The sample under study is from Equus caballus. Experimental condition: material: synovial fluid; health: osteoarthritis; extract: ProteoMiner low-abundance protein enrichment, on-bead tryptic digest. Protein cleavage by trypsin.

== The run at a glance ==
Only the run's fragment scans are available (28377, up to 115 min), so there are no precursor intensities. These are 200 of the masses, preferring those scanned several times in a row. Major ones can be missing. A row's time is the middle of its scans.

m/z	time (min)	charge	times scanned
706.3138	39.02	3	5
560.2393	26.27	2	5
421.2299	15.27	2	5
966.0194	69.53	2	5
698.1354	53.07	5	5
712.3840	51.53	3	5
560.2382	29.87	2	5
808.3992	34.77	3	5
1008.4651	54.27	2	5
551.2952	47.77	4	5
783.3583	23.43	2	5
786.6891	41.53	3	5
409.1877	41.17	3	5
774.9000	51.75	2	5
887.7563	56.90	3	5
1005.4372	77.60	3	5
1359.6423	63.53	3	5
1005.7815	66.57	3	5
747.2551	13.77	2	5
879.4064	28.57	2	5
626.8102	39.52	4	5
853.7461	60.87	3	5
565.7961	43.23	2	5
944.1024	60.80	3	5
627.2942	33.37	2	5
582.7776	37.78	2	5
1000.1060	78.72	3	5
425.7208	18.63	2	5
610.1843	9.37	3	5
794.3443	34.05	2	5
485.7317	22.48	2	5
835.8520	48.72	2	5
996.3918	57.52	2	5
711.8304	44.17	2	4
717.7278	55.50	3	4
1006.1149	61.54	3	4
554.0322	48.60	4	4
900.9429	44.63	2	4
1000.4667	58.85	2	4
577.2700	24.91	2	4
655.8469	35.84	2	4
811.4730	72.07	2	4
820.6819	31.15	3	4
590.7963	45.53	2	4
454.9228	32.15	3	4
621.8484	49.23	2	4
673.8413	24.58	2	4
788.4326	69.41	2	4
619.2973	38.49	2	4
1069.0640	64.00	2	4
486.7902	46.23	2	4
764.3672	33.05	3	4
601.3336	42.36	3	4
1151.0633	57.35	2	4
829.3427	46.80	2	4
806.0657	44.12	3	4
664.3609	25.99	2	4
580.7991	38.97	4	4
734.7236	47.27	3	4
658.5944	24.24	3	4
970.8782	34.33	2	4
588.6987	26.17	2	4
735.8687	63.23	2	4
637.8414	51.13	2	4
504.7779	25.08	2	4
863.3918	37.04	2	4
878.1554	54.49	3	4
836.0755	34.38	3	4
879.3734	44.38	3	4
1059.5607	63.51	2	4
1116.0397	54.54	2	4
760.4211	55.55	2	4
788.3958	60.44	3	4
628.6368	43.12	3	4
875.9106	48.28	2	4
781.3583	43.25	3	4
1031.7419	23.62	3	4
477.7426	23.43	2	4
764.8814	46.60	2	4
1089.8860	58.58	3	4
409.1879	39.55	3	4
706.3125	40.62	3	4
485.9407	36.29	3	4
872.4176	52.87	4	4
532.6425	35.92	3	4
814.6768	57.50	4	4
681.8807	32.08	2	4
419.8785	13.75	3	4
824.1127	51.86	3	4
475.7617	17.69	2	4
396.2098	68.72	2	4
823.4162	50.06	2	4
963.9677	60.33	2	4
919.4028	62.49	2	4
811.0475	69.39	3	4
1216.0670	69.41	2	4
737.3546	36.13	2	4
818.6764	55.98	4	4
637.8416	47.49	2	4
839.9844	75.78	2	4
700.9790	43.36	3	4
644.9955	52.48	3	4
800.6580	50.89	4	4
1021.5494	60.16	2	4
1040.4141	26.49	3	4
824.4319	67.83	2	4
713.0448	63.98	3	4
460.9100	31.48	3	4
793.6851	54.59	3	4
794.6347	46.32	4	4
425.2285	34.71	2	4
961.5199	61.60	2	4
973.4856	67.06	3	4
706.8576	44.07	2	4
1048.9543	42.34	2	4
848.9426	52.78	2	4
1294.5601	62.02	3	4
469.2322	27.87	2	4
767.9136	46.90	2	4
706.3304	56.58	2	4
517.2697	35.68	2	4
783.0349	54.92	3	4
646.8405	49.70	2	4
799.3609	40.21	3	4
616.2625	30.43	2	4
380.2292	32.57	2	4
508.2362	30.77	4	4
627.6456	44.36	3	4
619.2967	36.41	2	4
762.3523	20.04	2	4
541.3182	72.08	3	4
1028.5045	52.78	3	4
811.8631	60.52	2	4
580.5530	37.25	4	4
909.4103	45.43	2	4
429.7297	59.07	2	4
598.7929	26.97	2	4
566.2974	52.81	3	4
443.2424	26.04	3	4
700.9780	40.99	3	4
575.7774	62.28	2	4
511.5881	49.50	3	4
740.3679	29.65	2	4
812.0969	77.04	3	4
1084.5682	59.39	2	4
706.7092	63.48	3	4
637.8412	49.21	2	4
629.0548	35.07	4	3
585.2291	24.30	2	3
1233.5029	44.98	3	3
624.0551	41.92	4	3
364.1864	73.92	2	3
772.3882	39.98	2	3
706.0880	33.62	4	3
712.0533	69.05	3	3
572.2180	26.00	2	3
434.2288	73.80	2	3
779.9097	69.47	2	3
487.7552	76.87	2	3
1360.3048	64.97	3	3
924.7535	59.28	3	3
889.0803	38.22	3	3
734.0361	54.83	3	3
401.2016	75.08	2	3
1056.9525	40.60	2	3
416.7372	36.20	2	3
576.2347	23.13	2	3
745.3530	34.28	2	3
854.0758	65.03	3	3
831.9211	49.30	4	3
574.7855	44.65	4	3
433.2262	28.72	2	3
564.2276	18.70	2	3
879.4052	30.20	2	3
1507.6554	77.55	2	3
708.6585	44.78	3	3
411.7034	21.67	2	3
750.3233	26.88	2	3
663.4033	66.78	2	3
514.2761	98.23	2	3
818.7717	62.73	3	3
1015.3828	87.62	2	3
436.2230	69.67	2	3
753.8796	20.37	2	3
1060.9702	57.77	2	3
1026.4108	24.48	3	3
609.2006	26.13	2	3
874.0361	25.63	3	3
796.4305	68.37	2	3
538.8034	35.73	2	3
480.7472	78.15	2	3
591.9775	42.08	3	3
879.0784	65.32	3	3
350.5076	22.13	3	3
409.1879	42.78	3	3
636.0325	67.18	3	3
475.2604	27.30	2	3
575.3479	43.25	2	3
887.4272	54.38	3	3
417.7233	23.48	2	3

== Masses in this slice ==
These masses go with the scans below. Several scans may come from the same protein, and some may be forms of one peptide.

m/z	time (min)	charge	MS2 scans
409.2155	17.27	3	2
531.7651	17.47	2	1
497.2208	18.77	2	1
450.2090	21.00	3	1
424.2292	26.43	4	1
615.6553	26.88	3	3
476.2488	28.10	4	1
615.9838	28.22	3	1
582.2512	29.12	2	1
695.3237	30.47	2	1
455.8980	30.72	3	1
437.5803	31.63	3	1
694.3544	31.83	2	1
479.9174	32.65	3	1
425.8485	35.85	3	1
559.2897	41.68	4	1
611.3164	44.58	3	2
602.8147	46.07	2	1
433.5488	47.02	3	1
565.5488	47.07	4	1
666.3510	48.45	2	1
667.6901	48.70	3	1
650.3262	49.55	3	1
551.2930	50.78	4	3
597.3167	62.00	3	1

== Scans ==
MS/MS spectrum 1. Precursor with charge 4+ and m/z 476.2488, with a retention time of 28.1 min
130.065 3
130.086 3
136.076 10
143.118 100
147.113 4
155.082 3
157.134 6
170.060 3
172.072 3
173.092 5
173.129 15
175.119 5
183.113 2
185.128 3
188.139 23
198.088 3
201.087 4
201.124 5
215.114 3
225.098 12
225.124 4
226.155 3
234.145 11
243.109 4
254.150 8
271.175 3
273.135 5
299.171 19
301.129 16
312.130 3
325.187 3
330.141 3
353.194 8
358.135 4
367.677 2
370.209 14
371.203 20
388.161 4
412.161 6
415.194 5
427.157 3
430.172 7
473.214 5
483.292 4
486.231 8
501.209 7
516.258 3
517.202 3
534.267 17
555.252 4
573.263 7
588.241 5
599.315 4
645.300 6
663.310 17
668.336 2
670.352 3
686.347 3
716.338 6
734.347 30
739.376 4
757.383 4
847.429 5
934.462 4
Fragment matches: 147.113 -> y1 | 234.145 -> y2 | 371.203 -> y3 | 534.267 -> y4 | 663.310 -> y5 | 734.347 -> y6 | 367.677 -> y6++ | 847.429 -> y7 | 934.462 -> y8 | 299.171 -> b2 | 370.209 -> b3 | 483.292 -> b4 | 130.086 -> y1-NH3 | 353.194 -> y3-H2O | 516.258 -> y4-H2O | 645.300 -> y5-H2O | 716.338 -> y6-H2O | 757.383 -> b15-H2O++ | 143.118 -> a1 | 271.175 -> a2 | 157.134 -> int(AL-CO) | 172.072 -> int(GGG) | 173.092 -> int(AE-CO) | 173.129 -> int(SL-CO) | 183.113 -> int(SL-H2O) | 185.128 -> int(AL) | 201.087 -> int(AE) | 201.124 -> int(SL) | 225.098 -> int(HS) | 243.109 -> int(GGGA) | 273.135 -> int(YH-CO) | 301.129 -> int(YH) | 388.161 -> int(YHS) | 412.161 -> int(EYH-H2O) | 430.172 -> int(EYH) | 501.209 -> int(AEYH) | 517.202 -> int(EYHS) | 136.076 -> immonium Y
Plausible peptides: {"(cam)-LQALKDGGGASLAEYHSK": "75%", "anything else": "25%"}

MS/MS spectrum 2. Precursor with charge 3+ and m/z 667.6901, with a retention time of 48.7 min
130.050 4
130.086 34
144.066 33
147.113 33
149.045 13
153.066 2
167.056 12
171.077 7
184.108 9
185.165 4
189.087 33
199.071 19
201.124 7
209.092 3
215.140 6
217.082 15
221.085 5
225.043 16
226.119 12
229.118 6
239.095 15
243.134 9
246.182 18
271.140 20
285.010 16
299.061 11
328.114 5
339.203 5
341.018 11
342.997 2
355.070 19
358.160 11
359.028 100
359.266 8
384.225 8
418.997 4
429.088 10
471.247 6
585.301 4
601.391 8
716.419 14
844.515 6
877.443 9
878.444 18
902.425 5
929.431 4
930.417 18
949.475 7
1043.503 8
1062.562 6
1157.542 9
Fragment matches: 147.113 -> y1 | 246.182 -> y2 | 359.266 -> y3 | 601.391 -> y5 | 716.419 -> y6 | 844.515 -> y7 | 217.082 -> b2 | 930.417 -> b8 | 1043.503 -> b9 | 1157.542 -> b10 | 878.444 -> b15++ | 130.086 -> y1-NH3 | 199.071 -> b2-H2O | 328.114 -> b3-H2O | 189.087 -> a2 | 902.425 -> a8 | 358.160 -> int(DLE) | 471.247 -> int(DLEL)
Plausible peptides: {"DTEGLRQ(deam)ELNKDLELVK": "85%", "DTEGLRQELN(deam)KDLELVK": "5%"}
The fragments leave the site open.

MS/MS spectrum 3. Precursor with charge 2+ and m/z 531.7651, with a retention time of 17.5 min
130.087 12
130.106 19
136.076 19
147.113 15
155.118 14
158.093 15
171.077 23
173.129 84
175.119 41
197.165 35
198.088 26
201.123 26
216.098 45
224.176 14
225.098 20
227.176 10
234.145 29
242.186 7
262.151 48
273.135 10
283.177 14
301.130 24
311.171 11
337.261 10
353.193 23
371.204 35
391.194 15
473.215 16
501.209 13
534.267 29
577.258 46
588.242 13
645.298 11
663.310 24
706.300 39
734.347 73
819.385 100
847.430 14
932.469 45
Fragment matches: 147.113 -> y1 | 234.145 -> y2 | 371.204 -> y3 | 534.267 -> y4 | 663.310 -> y5 | 734.347 -> y6 | 847.430 -> y7 | 216.098 -> b3 | 130.087 -> y1-NH3 | 353.193 -> y3-H2O | 645.298 -> y5-H2O | 198.088 -> b3-H2O | 311.171 -> b4-H2O | 501.209 -> int(AEYH) | 136.076 -> immonium Y
Plausible peptides: {"GASLAEYHSK": "99%"}

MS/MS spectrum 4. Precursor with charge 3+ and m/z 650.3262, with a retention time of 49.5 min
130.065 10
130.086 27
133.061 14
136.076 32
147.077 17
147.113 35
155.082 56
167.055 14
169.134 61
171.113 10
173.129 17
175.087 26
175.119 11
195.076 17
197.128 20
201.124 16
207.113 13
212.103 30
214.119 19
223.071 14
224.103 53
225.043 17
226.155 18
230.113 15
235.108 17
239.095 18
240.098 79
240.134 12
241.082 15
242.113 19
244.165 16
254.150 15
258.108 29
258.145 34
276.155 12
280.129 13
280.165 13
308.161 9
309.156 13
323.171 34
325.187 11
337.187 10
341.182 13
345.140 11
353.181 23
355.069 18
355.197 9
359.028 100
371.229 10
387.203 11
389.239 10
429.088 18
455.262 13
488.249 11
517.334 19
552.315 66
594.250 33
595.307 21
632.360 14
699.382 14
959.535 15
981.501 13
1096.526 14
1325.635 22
Fragment matches: 147.113 -> y1 | 276.155 -> y2 | 389.239 -> y3 | 517.334 -> y4 | 632.360 -> y5 | 981.501 -> y7 | 1096.526 -> y8 | 1325.635 -> y10 | 258.108 -> b2 | 130.086 -> y1-NH3 | 258.145 -> y2-H2O | 371.229 -> y3-H2O | 240.098 -> b2-H2O | 241.082 -> b2-NH3 | 353.181 -> b3-H2O | 230.113 -> a2 | 254.150 -> int(GPV) | 345.140 -> int(TQD) | 355.197 -> int(GPVT)
Plausible peptides: {"EQLGPVTQDFW(ox)DKLEK": "75%", "anything else": "25%"}

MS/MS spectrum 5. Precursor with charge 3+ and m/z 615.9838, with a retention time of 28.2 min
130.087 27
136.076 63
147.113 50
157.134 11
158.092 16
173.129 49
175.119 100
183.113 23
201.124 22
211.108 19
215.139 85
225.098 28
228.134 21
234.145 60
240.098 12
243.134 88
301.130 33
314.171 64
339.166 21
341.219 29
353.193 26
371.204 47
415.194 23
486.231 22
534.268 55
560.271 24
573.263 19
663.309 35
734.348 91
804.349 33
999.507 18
Compared with scan 3, this peptide measures about 783.41 Da heavier. The peaks in common include that scan's y1, y2, y3, y4, y5 and y6. Moved by the same mass: scan 3's b3 to 999.507 (b11 here).
Fragment matches: 147.113 -> y1 | 234.145 -> y2 | 371.204 -> y3 | 534.268 -> y4 | 663.309 -> y5 | 734.348 -> y6 | 560.271 -> y11++ | 243.134 -> b2 | 314.171 -> b3 | 999.507 -> b11 | 130.087 -> y1-NH3 | 353.193 -> y3-H2O | 215.139 -> a2 | 173.129 -> int(SL-CO) | 183.113 -> int(SL-H2O) | 201.124 -> int(SL) | 225.098 -> int(HS) | 301.130 -> int(YH) | 136.076 -> immonium Y
Plausible peptides: {"LQ(deam)ALKDGGGASLAEYHSK": "98%"}

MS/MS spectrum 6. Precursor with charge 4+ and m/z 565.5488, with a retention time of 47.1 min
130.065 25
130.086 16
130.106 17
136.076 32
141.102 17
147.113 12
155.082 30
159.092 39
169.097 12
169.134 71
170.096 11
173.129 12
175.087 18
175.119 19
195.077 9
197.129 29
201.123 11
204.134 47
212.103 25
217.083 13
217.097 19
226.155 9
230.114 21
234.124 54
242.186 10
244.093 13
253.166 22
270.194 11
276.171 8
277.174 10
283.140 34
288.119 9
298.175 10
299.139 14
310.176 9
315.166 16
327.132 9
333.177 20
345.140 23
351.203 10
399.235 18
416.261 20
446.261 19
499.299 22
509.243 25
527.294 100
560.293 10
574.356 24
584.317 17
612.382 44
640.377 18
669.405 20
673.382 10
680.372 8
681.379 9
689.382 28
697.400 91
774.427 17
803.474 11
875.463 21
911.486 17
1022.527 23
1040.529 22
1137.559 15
Fragment matches: 147.113 -> y1 | 333.177 -> y2 | 446.261 -> y3 | 574.356 -> y4 | 689.382 -> y5 | 875.463 -> y6 | 1022.527 -> y7 | 1137.559 -> y8 | 270.194 -> b2 | 399.235 -> b3 | 527.294 -> b4 | 640.377 -> b5 | 697.400 -> b6 | 130.086 -> y1-NH3 | 315.166 -> y2-H2O | 253.166 -> b2-NH3 | 680.372 -> b6-NH3 | 499.299 -> a4 | 612.382 -> a5 | 669.405 -> a6 | 298.175 -> int(PVT) | 327.132 -> int(TQD-H2O) | 345.140 -> int(TQD) | 159.092 -> immonium W
Plausible peptides: {"LREQLGPVTQDFWDKLE(cam)K": "65%", "LREQLGPVTQDFWDKLEK(cam)": "10%", "anything else": "25%"}
The fragments leave the site open.

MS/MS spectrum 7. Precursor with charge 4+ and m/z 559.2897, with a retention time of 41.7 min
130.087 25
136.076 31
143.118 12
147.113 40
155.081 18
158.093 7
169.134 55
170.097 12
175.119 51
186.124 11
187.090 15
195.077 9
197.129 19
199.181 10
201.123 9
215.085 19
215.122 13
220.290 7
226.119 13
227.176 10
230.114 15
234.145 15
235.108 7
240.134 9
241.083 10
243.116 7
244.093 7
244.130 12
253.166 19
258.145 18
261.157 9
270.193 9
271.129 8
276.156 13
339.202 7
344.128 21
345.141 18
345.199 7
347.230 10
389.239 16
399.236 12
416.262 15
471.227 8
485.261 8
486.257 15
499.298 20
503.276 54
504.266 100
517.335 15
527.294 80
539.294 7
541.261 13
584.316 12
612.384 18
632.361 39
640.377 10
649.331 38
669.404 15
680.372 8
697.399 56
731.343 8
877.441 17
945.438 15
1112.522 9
Fragment matches: 147.113 -> y1 | 276.156 -> y2 | 389.239 -> y3 | 517.335 -> y4 | 632.361 -> y5 | 1112.522 -> y8 | 270.193 -> b2 | 399.236 -> b3 | 527.294 -> b4 | 640.377 -> b5 | 697.399 -> b6 | 130.087 -> y1-NH3 | 258.145 -> y2-H2O | 253.166 -> b2-NH3 | 680.372 -> b6-NH3 | 499.298 -> a4 | 612.384 -> a5 | 669.404 -> a6 | 345.141 -> int(TQD) | 486.257 -> int(DKLE) | 541.261 -> int(PVTQD)
Plausible peptides: {"LREQLGPVTQDFW(diox)DKLEK": "85%", "anything else": "15%"}

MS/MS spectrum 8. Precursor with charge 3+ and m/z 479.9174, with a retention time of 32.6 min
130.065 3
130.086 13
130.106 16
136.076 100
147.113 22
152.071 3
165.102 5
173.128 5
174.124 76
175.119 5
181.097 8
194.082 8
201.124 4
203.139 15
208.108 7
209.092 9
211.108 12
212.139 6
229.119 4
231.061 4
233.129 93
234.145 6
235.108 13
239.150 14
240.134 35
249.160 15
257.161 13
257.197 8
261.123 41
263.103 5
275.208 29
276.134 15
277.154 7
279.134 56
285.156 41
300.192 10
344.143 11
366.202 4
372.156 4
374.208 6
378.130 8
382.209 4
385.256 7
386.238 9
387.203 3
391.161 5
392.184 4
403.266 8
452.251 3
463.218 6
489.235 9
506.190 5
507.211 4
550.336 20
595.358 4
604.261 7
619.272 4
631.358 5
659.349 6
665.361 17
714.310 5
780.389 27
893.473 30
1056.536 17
Fragment matches: 147.113 -> y1 | 275.208 -> y2 | 403.266 -> y3 | 550.336 -> y4 | 665.361 -> y5 | 780.389 -> y6 | 893.473 -> y7 | 1056.536 -> y8 | 285.156 -> b2 | 382.209 -> b3 | 130.086 -> y1-NH3 | 257.197 -> y2-H2O | 385.256 -> y3-H2O | 386.238 -> y3-NH3 | 257.161 -> a2 | 344.143 -> int(LDD) | 374.208 -> int(PYL) | 378.130 -> int(DDF) | 391.161 -> int(DFQ) | 392.184 -> int(YLD) | 489.235 -> int(PYLD) | 506.190 -> int(DDFQ) | 507.211 -> int(YLDD) | 604.261 -> int(PYLDD) | 136.076 -> immonium Y
Plausible peptides: {"(cam)-VQPYLDDFQKK": "75%", "anything else": "25%"}

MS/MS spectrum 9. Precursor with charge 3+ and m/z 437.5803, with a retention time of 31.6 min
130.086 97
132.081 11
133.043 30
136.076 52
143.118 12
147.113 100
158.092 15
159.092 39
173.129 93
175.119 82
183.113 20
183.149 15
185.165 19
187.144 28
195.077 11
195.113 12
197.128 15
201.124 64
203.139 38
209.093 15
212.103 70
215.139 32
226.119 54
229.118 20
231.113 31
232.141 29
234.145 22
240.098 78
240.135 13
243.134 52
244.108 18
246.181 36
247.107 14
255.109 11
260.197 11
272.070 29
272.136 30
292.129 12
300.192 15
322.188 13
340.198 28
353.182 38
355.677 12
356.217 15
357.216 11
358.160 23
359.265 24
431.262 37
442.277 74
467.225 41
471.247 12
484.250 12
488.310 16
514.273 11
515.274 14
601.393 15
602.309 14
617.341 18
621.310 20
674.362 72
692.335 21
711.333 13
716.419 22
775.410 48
Compared with scan 2, the neutral mass is about 690.33 Da lighter. The peaks in common include scan 2's y1, y2, y3, y5 and y6. Shifted by that mass: scan 2's b9 to 353.182 (b3 here), b10 to 467.225 (b4 here).
Fragment matches: 147.113 -> y1 | 246.181 -> y2 | 359.265 -> y3 | 488.310 -> y4 | 601.393 -> y5 | 716.419 -> y6 | 240.098 -> b2 | 353.182 -> b3 | 467.225 -> b4 | 355.677 -> b6++ | 130.086 -> y1-NH3 | 692.335 -> b6-H2O | 212.103 -> a2 | 356.217 -> int(LEL) | 357.216 -> int(KDL) | 358.160 -> int(DLE) | 471.247 -> int(DLEL)
Plausible peptides: {"QE(-h2o)LNKDLELVK": "70%", "QELNKD(-h2o)LELVK": "10%", "anything else": "20%"}
The fragments leave the site open.

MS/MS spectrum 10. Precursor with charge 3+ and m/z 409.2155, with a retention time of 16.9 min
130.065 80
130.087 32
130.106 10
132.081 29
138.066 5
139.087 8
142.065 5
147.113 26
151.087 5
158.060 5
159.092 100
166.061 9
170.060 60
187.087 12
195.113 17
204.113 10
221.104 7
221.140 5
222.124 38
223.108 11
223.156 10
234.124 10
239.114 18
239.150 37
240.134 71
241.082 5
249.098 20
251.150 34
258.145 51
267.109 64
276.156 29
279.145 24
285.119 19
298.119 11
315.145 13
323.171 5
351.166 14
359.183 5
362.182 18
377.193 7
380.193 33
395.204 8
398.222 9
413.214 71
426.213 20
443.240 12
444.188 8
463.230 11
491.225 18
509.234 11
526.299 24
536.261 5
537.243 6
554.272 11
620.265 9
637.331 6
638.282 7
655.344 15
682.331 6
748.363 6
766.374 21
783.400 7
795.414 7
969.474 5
Fragment matches: 147.113 -> y1 | 276.156 -> y2 | 413.214 -> y3 | 526.299 -> y4 | 655.344 -> y5 | 783.400 -> y6 | 969.474 -> y7 | 443.240 -> b3 | 222.124 -> b3++ | 130.087 -> y1-NH3 | 258.145 -> y2-H2O | 395.204 -> y3-H2O | 637.331 -> y5-H2O | 766.374 -> y6-NH3 | 239.150 -> b2-H2O | 240.134 -> b2-NH3 | 426.213 -> b3-NH3 | 554.272 -> b4-NH3 | 682.331 -> b5-H2O | 795.414 -> b6-H2O | 223.156 -> int(LH-CO) | 239.114 -> int(HE-CO) | 249.098 -> int(HE-H2O) | 251.150 -> int(LH) | 267.109 -> int(HE) | 315.145 -> int(WQ) | 362.182 -> int(ELH-H2O) | 380.193 -> int(ELH) | 444.188 -> int(WQE) | 509.234 -> int(ELHE) | 159.092 -> immonium W
Plausible peptides: {"QKWQELHEK": "99%"}

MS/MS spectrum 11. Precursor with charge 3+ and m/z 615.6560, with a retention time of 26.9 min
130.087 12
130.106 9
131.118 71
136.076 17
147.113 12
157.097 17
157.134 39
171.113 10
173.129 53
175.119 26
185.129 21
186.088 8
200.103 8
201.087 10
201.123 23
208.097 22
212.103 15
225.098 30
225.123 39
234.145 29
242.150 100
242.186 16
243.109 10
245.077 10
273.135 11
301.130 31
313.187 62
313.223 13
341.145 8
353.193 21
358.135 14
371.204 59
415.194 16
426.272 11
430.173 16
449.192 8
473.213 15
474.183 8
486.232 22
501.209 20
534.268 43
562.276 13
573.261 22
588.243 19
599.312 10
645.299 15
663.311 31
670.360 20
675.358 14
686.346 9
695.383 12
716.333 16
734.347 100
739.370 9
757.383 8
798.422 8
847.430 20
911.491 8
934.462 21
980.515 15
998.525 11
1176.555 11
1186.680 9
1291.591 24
Compared with scan 5, the neutral mass is about 0.98 Da lighter. The peaks in common include that scan's y1, y2, y3, y4, y5 and y6. Shifted by that mass: that scan's b2 to 242.150, b3 to 313.187, b11 to 998.525.
Fragment matches: 147.113 -> y1 | 234.145 -> y2 | 371.204 -> y3 | 534.268 -> y4 | 663.311 -> y5 | 734.347 -> y6 | 847.430 -> y7 | 934.462 -> y8 | 1176.555 -> y12 | 1291.591 -> y13 | 242.150 -> b2 | 313.187 -> b3 | 426.272 -> b4 | 911.491 -> b10 | 998.525 -> b11 | 130.087 -> y1-NH3 | 353.193 -> y3-H2O | 645.299 -> y5-H2O | 716.333 -> y6-H2O | 225.123 -> b2-NH3 | 980.515 -> b11-H2O | 157.134 -> int(AL-CO) | 173.129 -> int(SL-CO) | 185.129 -> int(AL) | 186.088 -> int(GGA) | 200.103 -> int(QA) | 201.087 -> int(AE) | 201.123 -> int(SL) | 225.098 -> int(HS) | 242.186 -> int(LK) | 243.109 -> int(GGGA) | 273.135 -> int(YH-CO) | 301.130 -> int(YH) | 313.223 -> int(ALK) | 430.173 -> int(EYH) | 501.209 -> int(AEYH) | 136.076 -> immonium Y
Plausible peptides: {"LQALKDGGGASLAEYHSK": "99%"}

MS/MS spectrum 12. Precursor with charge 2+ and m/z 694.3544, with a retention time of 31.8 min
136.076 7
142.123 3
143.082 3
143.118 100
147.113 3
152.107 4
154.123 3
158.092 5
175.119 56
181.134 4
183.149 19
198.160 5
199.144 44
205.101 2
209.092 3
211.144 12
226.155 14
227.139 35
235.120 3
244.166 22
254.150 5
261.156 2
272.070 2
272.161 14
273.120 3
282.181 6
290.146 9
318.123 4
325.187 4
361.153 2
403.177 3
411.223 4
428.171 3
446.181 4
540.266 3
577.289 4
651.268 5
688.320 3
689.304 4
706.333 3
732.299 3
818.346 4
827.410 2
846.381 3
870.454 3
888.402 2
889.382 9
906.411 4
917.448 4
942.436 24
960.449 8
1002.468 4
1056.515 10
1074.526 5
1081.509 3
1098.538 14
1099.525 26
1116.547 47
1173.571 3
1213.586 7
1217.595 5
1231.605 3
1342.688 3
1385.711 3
Fragment matches: 175.119 -> y1 | 290.146 -> y2 | 577.289 -> y4 | 706.333 -> y5 | 906.411 -> y7 | 1116.547 -> y9 | 1217.595 -> y10 | 272.161 -> b2 | 1213.586 -> b10 | 158.092 -> y1-NH3 | 273.120 -> y2-NH3 | 688.320 -> y5-H2O | 689.304 -> y5-NH3 | 818.346 -> y6-NH3 | 888.402 -> y7-H2O | 889.382 -> y7-NH3 | 1002.468 -> y8-NH3 | 1098.538 -> y9-H2O | 1099.525 -> y9-NH3 | 254.150 -> b2-H2O | 143.118 -> a1 | 244.166 -> a2 | 183.149 -> int(PL-CO) | 211.144 -> int(PL) | 282.181 -> int(PLA) | 403.177 -> int(MRD) | 411.223 -> int(PLAE) | 540.266 -> int(PLAEE)
Plausible peptides: {"(cam)-LTPLAEEMRDR": "90%"}

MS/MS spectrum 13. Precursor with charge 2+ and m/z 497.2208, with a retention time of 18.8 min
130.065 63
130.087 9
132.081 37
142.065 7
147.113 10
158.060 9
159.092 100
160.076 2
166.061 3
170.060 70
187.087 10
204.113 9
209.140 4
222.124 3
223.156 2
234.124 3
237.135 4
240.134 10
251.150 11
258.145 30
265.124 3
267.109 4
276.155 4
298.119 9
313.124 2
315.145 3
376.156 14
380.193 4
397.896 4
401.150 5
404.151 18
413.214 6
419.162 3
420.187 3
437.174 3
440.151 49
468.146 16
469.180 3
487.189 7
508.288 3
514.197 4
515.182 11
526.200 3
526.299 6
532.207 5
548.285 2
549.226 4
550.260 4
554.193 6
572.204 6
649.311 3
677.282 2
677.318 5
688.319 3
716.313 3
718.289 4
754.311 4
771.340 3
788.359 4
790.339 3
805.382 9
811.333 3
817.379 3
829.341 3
Relative to scan 10, the neutral mass is about 232.20 Da lighter. Recurring here: scan 10's y1, y2, y3 and y4.
Fragment matches: 147.113 -> y1 | 276.155 -> y2 | 413.214 -> y3 | 526.299 -> y4 | 315.145 -> b2 | 468.146 -> b3 | 718.289 -> b5 | 130.087 -> y1-NH3 | 258.145 -> y2-H2O | 508.288 -> y4-H2O | 298.119 -> b2-NH3 | 440.151 -> a3 | 380.193 -> int(LHE) | 404.151 -> int(E(al)LH) | 532.207 -> int(QE(al)LH) | 159.092 -> immonium W
Plausible peptides: {"WQELHEK with an aluminium ion in place of three protons (+23.958 Da); the site is not settled": "90%"}

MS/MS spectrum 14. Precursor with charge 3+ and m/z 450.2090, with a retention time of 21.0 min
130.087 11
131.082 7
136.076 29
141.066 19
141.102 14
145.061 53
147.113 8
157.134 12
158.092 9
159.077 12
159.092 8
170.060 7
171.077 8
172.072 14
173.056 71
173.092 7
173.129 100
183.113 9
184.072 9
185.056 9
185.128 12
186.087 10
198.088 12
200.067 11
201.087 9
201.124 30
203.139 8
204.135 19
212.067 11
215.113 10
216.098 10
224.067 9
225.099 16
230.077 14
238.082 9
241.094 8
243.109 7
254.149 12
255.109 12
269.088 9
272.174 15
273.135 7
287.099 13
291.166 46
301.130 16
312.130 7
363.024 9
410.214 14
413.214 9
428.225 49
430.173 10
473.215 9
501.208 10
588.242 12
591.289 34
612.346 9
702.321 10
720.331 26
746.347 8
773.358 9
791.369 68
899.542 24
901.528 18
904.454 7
Fragment matches: 147.113 -> y1 | 428.225 -> y3 | 591.289 -> y4 | 720.331 -> y5 | 791.369 -> y6 | 904.454 -> y7 | 173.056 -> b2 | 230.077 -> b3 | 287.099 -> b4 | 130.087 -> y1-NH3 | 410.214 -> y3-H2O | 702.321 -> y5-H2O | 773.358 -> y6-H2O | 212.067 -> b3-H2O | 269.088 -> b4-H2O | 145.061 -> a2 | 131.082 -> int(AS-CO) | 141.066 -> int(AS-H2O) | 157.134 -> int(LA-CO) | 159.077 -> int(AS) | 172.072 -> int(GGG) | 173.092 -> int(AE-CO) | 173.129 -> int(SL-CO) | 183.113 -> int(SL-H2O) | 185.128 -> int(LA) | 186.087 -> int(GGA) | 198.088 -> int(GAS-H2O) | 201.087 -> int(AE) | 201.124 -> int(SL) | 216.098 -> int(GAS) | 243.109 -> int(GGGA) | 136.076 -> immonium Y
Plausible peptides: {"DGGGASLAEYH(cam)SK": "45%", "DGGGASLAEYHSK(cam)": "15%", "anything else": "40%"}
The fragments leave the site open.

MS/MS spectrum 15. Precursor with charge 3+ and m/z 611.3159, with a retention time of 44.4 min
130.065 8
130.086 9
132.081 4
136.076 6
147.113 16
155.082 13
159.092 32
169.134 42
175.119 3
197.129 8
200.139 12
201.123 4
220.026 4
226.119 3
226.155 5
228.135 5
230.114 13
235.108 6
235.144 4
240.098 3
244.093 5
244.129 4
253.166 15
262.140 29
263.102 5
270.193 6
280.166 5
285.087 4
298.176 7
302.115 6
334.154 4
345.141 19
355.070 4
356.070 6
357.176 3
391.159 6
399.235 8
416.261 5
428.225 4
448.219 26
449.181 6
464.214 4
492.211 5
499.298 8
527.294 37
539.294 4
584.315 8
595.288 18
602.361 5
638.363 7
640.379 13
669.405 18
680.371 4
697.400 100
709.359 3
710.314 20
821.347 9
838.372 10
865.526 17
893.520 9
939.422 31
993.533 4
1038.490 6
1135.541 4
Relative to scan 7, this peptide measures about 402.20 Da lighter. Shared peaks include that scan's b2, b3, b4, b5, b6 and y1. Moved by the same mass: that scan's y8 to 710.314 (y5 here).
Fragment matches: 147.113 -> y1 | 262.140 -> y2 | 448.219 -> y3 | 595.288 -> y4 | 710.314 -> y5 | 838.372 -> y6 | 939.422 -> y7 | 1038.490 -> y8 | 1135.541 -> y9 | 270.193 -> b2 | 399.235 -> b3 | 527.294 -> b4 | 640.379 -> b5 | 697.400 -> b6 | 893.520 -> b8 | 130.086 -> y1-NH3 | 244.129 -> y2-H2O | 821.347 -> y6-NH3 | 253.166 -> b2-NH3 | 680.371 -> b6-NH3 | 499.298 -> a4 | 669.405 -> a6 | 865.526 -> a8 | 155.082 -> int(GP) | 169.134 -> int(PV-CO) | 197.129 -> int(PV) | 201.123 -> int(VT) | 230.114 -> int(TQ) | 235.108 -> int(DF-CO) | 244.093 -> int(QD) | 263.102 -> int(DF) | 280.166 -> int(PVT-H2O) | 298.176 -> int(PVT) | 302.115 -> int(WD) | 334.154 -> int(FW) | 345.141 -> int(TQD) | 391.159 -> int(QDF) | 449.181 -> int(DFW) | 492.211 -> int(TQDF) | 159.092 -> immonium W
Plausible peptides: {"LREQLGPVTQDFWDK": "99%"}

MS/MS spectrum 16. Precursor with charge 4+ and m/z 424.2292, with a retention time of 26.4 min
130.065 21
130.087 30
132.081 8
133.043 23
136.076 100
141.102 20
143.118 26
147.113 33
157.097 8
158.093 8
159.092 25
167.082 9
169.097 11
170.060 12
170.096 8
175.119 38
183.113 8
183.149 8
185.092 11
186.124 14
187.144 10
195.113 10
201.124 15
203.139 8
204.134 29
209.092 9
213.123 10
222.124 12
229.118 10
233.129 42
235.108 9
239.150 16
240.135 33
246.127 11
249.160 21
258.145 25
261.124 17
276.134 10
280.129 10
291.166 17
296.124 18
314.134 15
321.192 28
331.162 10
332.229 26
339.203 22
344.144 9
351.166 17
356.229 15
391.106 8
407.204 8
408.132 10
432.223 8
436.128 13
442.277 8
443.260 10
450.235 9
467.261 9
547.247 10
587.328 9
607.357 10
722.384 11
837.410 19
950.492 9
Fragment matches: 147.113 -> y1 | 332.229 -> y2 | 607.357 -> y4 | 722.384 -> y5 | 837.410 -> y6 | 950.492 -> y7 | 356.229 -> b3 | 130.087 -> y1-NH3 | 442.277 -> y3-H2O | 443.260 -> y3-NH3 | 239.150 -> b2-H2O | 240.135 -> b2-NH3 | 339.203 -> b3-NH3 | 467.261 -> b4-NH3 | 344.144 -> int(LDD) | 136.076 -> immonium Y
Plausible peptides: {"QKVQPYLDDFQK(cam)K": "65%", "QKVQPYLDDFQKK(cam)": "10%", "anything else": "25%"}
The fragments leave the site open.

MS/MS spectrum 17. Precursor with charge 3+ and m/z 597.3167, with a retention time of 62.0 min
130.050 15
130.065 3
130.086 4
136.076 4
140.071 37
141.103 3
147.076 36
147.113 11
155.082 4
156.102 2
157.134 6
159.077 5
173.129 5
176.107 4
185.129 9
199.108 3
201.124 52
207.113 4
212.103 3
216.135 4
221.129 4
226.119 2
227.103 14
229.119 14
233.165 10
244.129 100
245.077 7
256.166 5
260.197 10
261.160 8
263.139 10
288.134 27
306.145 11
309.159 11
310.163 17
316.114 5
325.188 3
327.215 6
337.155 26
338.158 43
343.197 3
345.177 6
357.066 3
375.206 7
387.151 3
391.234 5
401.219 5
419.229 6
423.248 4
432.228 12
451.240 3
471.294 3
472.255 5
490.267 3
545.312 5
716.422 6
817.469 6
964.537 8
Fragment matches: 147.076 -> y1 | 244.129 -> y2 | 345.177 -> y3 | 159.077 -> b2 | 306.145 -> b3 | 419.229 -> b4 | 490.267 -> b5 | 130.050 -> y1-NH3 | 226.119 -> y2-H2O | 227.103 -> y2-NH3 | 288.134 -> b3-H2O | 472.255 -> b5-H2O | 391.234 -> a4 | 256.166 -> int(LAA) | 316.114 -> int(DEA) | 325.188 -> int(QLT-H2O) | 343.197 -> int(QLT) | 471.294 -> int(KQLT)
Plausible peptides: {"ASFLAAIDEASKQLTPQ": "99%"}

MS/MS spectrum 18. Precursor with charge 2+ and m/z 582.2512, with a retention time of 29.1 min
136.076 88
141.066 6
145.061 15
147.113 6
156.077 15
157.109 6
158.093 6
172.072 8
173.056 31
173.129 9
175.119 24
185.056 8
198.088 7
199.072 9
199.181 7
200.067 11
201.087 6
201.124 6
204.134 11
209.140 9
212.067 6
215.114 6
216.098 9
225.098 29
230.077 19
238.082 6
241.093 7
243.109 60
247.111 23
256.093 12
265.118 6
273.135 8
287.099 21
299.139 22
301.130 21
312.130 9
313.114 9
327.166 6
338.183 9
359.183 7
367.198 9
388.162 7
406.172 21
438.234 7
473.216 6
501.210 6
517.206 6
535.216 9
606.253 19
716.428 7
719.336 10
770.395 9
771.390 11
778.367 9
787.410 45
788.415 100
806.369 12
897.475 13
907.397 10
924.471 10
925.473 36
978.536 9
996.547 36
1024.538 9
Fragment matches: 243.109 -> y2 | 406.172 -> y3 | 535.216 -> y4 | 606.253 -> y5 | 719.336 -> y6 | 806.369 -> y7 | 173.056 -> b2 | 230.077 -> b3 | 287.099 -> b4 | 225.098 -> y2-H2O | 388.162 -> y3-H2O | 517.206 -> y4-H2O | 212.067 -> b3-H2O | 145.061 -> a2 | 172.072 -> int(GGG) | 198.088 -> int(GAS-H2O) | 216.098 -> int(GAS) | 501.210 -> int(AEYH) | 136.076 -> immonium Y
Plausible peptides: {"DGGGASLAEYHS": "99%"}

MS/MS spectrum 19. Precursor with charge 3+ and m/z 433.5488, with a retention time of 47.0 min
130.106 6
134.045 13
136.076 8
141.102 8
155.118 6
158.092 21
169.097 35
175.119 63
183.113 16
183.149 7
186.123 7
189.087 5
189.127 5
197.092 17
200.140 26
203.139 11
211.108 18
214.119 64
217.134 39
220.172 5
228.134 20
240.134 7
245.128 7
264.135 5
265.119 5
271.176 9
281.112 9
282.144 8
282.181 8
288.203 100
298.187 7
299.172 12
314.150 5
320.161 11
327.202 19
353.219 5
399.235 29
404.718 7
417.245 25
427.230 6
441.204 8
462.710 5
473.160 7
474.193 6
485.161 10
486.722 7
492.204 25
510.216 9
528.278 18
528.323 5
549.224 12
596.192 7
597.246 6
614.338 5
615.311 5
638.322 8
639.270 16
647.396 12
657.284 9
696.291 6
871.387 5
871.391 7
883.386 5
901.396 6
Fragment matches: 175.119 -> y1 | 288.203 -> y2 | 417.245 -> y3 | 657.284 -> y5 | 901.396 -> y7 | 486.722 -> y8++ | 214.119 -> b2 | 327.202 -> b3 | 158.092 -> y1-NH3 | 271.176 -> y2-NH3 | 399.235 -> y3-H2O | 639.270 -> y5-H2O | 883.386 -> y7-H2O | 197.092 -> b2-NH3 | 186.123 -> a2 | 141.102 -> int(AP-CO) | 169.097 -> int(AP) | 200.140 -> int(NL-CO) | 217.134 -> int(PF-CO) | 228.134 -> int(NL) | 245.128 -> int(PF) | 282.181 -> int(LAP) | 299.172 -> int(NLA) | 485.161 -> int(PFSE(al))
Plausible peptides: {"VNLAPFSEELR plus an aluminium ion in place of three protons (+23.958 Da), site not determined": "90%"}

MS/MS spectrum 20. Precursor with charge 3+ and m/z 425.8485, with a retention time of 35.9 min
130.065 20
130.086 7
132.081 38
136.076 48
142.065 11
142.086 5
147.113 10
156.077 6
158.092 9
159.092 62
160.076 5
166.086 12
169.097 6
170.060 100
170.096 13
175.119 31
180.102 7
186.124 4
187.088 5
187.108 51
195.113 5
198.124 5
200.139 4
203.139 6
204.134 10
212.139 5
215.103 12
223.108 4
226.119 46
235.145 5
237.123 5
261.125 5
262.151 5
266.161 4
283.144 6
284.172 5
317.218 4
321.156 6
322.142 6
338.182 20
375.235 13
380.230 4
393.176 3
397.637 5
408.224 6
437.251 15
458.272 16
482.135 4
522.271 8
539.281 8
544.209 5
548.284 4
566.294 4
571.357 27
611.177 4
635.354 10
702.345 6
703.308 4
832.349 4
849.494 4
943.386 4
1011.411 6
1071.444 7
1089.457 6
Fragment matches: 175.119 -> y1 | 338.182 -> y2 | 437.251 -> y3 | 566.294 -> y4 | 832.349 -> y6 | 1089.457 -> y8 | 611.177 -> b4 | 158.092 -> y1-NH3 | 321.156 -> y2-NH3 | 548.284 -> y4-H2O | 943.386 -> y7-H2O | 1071.444 -> y8-H2O | 136.076 -> immonium Y | 159.092 -> immonium W
Plausible peptides: {"WQEEVEVYR plus a calcium ion in place of two protons (+37.947 Da), site not determined": "90%"}

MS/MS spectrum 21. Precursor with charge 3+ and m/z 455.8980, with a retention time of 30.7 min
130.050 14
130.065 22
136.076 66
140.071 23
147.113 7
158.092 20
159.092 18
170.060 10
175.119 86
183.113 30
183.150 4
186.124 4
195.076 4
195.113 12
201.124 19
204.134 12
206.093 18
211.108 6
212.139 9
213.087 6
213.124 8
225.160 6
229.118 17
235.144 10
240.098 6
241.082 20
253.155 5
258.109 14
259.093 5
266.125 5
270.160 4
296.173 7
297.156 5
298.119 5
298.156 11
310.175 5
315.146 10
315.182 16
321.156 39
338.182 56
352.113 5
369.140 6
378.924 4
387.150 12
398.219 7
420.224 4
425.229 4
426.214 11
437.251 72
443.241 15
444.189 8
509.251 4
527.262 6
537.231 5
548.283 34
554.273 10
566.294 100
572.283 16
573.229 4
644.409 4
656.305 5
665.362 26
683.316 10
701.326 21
Against scan 20, this peptide measures about 90.15 Da heavier. The peaks in common include that scan's y1, y2, y3 and y4. Moved by the same mass: scan 20's b4 to 701.326 (b5 here).
Fragment matches: 175.119 -> y1 | 338.182 -> y2 | 437.251 -> y3 | 566.294 -> y4 | 665.362 -> y5 | 315.182 -> b2 | 158.092 -> b2++ | 443.241 -> b3 | 572.283 -> b4 | 701.326 -> b5 | 321.156 -> y2-NH3 | 420.224 -> y3-NH3 | 548.283 -> y4-H2O | 298.156 -> b2-NH3 | 425.229 -> b3-H2O | 426.214 -> b3-NH3 | 554.273 -> b4-H2O | 683.316 -> b5-H2O | 201.124 -> int(EV-CO) | 211.108 -> int(EV-H2O) | 229.118 -> int(EV) | 240.098 -> int(QE-H2O) | 241.082 -> int(EE-H2O) | 258.109 -> int(QE) | 259.093 -> int(EE) | 315.146 -> int(WQ) | 369.140 -> int(QEE-H2O) | 387.150 -> int(QEE) | 444.189 -> int(WQE) | 573.229 -> int(WQEE) | 136.076 -> immonium Y | 159.092 -> immonium W
Plausible peptides: {"KWQEEVEVYR": "99%"}

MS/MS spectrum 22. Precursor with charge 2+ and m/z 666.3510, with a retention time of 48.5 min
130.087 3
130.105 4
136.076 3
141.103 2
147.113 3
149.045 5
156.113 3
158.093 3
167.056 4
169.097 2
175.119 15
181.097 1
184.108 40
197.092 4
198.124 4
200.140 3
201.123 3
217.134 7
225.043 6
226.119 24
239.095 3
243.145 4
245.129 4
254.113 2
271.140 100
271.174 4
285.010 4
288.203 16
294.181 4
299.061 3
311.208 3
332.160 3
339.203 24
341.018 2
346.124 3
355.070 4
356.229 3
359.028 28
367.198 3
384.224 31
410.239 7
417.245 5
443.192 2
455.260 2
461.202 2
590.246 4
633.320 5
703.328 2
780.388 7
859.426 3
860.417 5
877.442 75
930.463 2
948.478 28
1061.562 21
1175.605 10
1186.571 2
Relative to scan 19, this peptide measures about 33.06 Da heavier. The peaks in common include that scan's y1, y2 and y3.
Fragment matches: 175.119 -> y1 | 288.203 -> y2 | 417.245 -> y3 | 633.320 -> y5 | 780.388 -> y6 | 877.442 -> y7 | 948.478 -> y8 | 1061.562 -> y9 | 1175.605 -> y10 | 271.140 -> b2 | 384.224 -> b3 | 455.260 -> b4 | 158.093 -> y1-NH3 | 271.174 -> y2-NH3 | 859.426 -> y7-H2O | 860.417 -> y7-NH3 | 930.463 -> y8-H2O | 254.113 -> b2-NH3 | 367.198 -> b3-NH3 | 243.145 -> a2 | 356.229 -> a3 | 141.103 -> int(AP-CO) | 169.097 -> int(AP) | 217.134 -> int(PF-CO) | 245.129 -> int(PF) | 332.160 -> int(PFS) | 346.124 -> int(SEE) | 461.202 -> int(PFSE) | 590.246 -> int(PFSEE) | 703.328 -> int(PFSEEL)
Plausible peptides: {"(cam)-VNLAPFSEELR": "85%", "anything else": "15%"}

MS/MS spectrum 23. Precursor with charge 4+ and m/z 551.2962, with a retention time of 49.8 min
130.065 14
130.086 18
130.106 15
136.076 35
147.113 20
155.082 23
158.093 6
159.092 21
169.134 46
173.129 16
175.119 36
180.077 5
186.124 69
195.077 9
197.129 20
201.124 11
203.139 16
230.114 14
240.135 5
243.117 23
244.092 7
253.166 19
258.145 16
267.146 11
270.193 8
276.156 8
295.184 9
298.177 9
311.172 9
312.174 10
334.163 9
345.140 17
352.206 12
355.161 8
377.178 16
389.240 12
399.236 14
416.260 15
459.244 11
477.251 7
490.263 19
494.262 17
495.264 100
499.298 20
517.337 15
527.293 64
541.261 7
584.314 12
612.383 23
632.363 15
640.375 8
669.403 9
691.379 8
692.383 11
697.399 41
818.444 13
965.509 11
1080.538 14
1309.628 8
Against scan 7, this peptide measures about 31.97 Da lighter. Shared peaks include scan 7's b4, b5, b6, y1, y2, y3, y4 and y5. Moved by the same mass: scan 7's y8 to 1080.538.
Fragment matches: 147.113 -> y1 | 276.156 -> y2 | 389.240 -> y3 | 517.337 -> y4 | 632.363 -> y5 | 818.444 -> y6 | 965.509 -> y7 | 1080.538 -> y8 | 270.193 -> b2 | 399.236 -> b3 | 527.293 -> b4 | 640.375 -> b5 | 697.399 -> b6 | 130.086 -> y1-NH3 | 258.145 -> y2-H2O | 253.166 -> b2-NH3 | 499.298 -> a4 | 612.383 -> a5 | 669.403 -> a6 | 298.177 -> int(PVT) | 345.140 -> int(TQD) | 541.261 -> int(PVTQD) | 159.092 -> immonium W
Plausible peptides: {"LREQLGPVTQDFWDKLEK": "99%"}

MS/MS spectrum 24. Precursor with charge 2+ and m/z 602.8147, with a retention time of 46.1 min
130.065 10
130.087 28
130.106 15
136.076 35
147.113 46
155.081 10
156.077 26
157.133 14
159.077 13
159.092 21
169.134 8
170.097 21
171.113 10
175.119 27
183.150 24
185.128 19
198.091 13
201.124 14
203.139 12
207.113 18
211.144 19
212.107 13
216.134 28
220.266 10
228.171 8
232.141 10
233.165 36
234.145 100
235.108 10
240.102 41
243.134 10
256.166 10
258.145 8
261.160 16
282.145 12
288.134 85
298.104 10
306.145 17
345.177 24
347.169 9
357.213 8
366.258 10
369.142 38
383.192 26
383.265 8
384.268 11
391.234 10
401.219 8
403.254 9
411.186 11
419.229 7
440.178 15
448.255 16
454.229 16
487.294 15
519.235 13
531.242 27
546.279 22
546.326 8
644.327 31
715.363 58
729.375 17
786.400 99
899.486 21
Fragment matches: 147.113 -> y1 | 234.145 -> y2 | 531.242 -> y5 | 644.327 -> y6 | 715.363 -> y7 | 786.400 -> y8 | 899.486 -> y9 | 159.077 -> b2 | 306.145 -> b3 | 419.229 -> b4 | 130.087 -> y1-NH3 | 216.134 -> y2-H2O | 288.134 -> b3-H2O | 401.219 -> b4-H2O | 391.234 -> a4 | 157.133 -> int(LA-CO) | 185.128 -> int(LA) | 207.113 -> int(SF-CO) | 233.165 -> int(FL-CO) | 235.108 -> int(SF) | 256.166 -> int(LAA) | 261.160 -> int(FL) | 282.145 -> int(AID(-h2o)) | 298.104 -> int(D(-h2o)EA) | 411.186 -> int(AID(-h2o)E)
Plausible peptides: {"ASFLAAID(-h2o)EASK": "50%", "ASFLAAIDE(-h2o)ASK": "30%", "ASFLAAIDEAS(-h2o)K": "10%"}
The fragments leave the site open.

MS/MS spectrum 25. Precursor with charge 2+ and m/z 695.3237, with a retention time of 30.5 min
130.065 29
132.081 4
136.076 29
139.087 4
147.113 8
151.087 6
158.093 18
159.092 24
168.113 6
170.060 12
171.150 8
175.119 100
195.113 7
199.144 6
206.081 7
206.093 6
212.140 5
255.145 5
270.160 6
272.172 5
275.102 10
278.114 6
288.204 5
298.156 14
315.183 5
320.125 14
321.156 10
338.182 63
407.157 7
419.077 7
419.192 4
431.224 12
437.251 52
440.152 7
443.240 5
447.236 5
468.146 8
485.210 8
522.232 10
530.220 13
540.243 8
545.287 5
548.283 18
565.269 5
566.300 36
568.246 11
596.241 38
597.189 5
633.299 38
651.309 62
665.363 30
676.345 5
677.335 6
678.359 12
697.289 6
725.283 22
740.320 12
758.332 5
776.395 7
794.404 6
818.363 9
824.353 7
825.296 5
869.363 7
Relative to scan 21, this peptide measures about 23.96 Da heavier. Recurring here: scan 21's b2, b3, y1, y2, y3, y4 and y5. Shifted by that mass: that scan's b4 to 596.241, b5 to 725.283.
Fragment matches: 175.119 -> y1 | 338.182 -> y2 | 437.251 -> y3 | 566.300 -> y4 | 665.363 -> y5 | 794.404 -> y6 | 315.183 -> b2 | 443.240 -> b3 | 596.241 -> b4 | 725.283 -> b5 | 824.353 -> b6 | 158.093 -> y1-NH3 | 321.156 -> y2-NH3 | 548.283 -> y4-H2O | 776.395 -> y6-H2O | 298.156 -> b2-NH3 | 568.246 -> a4 | 697.289 -> a5 | 468.146 -> int(WQE(al)) | 597.189 -> int(WQE(al)E) | 136.076 -> immonium Y | 159.092 -> immonium W
Plausible peptides: {"KWQEEVEVYR and an aluminium ion in place of three protons (+23.958 Da), position not fixed by the fragments": "90%"}

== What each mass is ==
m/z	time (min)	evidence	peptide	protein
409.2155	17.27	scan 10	QKWQELHEK	APOA1
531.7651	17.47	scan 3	GASLAEYHSK	APOA1
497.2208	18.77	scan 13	WQELHEK with an aluminium ion in place of three protons (+23.958 Da); the site is not settled	APOA1
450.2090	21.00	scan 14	DGGGASLAEYH(cam)SK (only a guess)	APOA1, if the peptide is right
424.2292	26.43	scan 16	QKVQPYLDDFQK(cam)K (uncertain)	APOA1, if the peptide is right
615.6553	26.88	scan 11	LQALKDGGGASLAEYHSK	APOA1
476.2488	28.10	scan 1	(cam)-LQALKDGGGASLAEYHSK (uncertain)	APOA1, if the peptide is right
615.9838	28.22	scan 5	LQ(deam)ALKDGGGASLAEYHSK	APOA1
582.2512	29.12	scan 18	DGGGASLAEYHS	APOA1
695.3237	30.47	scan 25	KWQEEVEVYR + an aluminium ion in place of three protons (+23.958 Da) (site open)	APOA1
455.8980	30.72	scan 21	KWQEEVEVYR	APOA1
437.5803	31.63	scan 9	QE(-h2o)LNKDLELVK (uncertain)	APOA1, if the peptide is right
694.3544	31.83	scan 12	(cam)-LTPLAEEMRDR	APOA1
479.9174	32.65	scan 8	(cam)-VQPYLDDFQKK (uncertain)	APOA1, if the peptide is right
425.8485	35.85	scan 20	WQEEVEVYR with a calcium ion in place of two protons (+37.947 Da); the site is not settled	APOA1
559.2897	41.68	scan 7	LREQLGPVTQDFW(diox)DKLEK	APOA1
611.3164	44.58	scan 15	LREQLGPVTQDFWDK	APOA1
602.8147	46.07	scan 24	ASFLAAID(-h2o)EASK (site uncertain)	APOA1
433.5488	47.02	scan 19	VNLAPFSEELR, carrying an aluminium ion in place of three protons (+23.958 Da) at an undetermined site	APOA1
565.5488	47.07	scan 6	LREQLGPVTQDFWDKLE(cam)K (uncertain)	APOA1, if the peptide is right
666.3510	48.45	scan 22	(cam)-VNLAPFSEELR	APOA1
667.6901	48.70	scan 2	DTEGLRQ(deam)ELNKDLELVK (site uncertain)	APOA1
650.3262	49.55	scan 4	EQLGPVTQDFW(ox)DKLEK (uncertain)	APOA1, if the peptide is right
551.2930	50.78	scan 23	LREQLGPVTQDFWDKLEK	APOA1
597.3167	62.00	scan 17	ASFLAAIDEASKQLTPQ	APOA1

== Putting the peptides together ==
- Scans 2, 3, 5, 7, 10, 11, 12, 13, 15, 17, 18, 19, 20, 21, 22, 23, 24 and 25: 14 peptides of Apolipoprotein A-I (APOA1, A0A9L0RR06). These scans cover residues 83-117, 130-159, 169-179, 186-203 and 235-251 of its 251 residues. Scans 1, 4, 6, 8, 9, 14 and 16 may belong here too.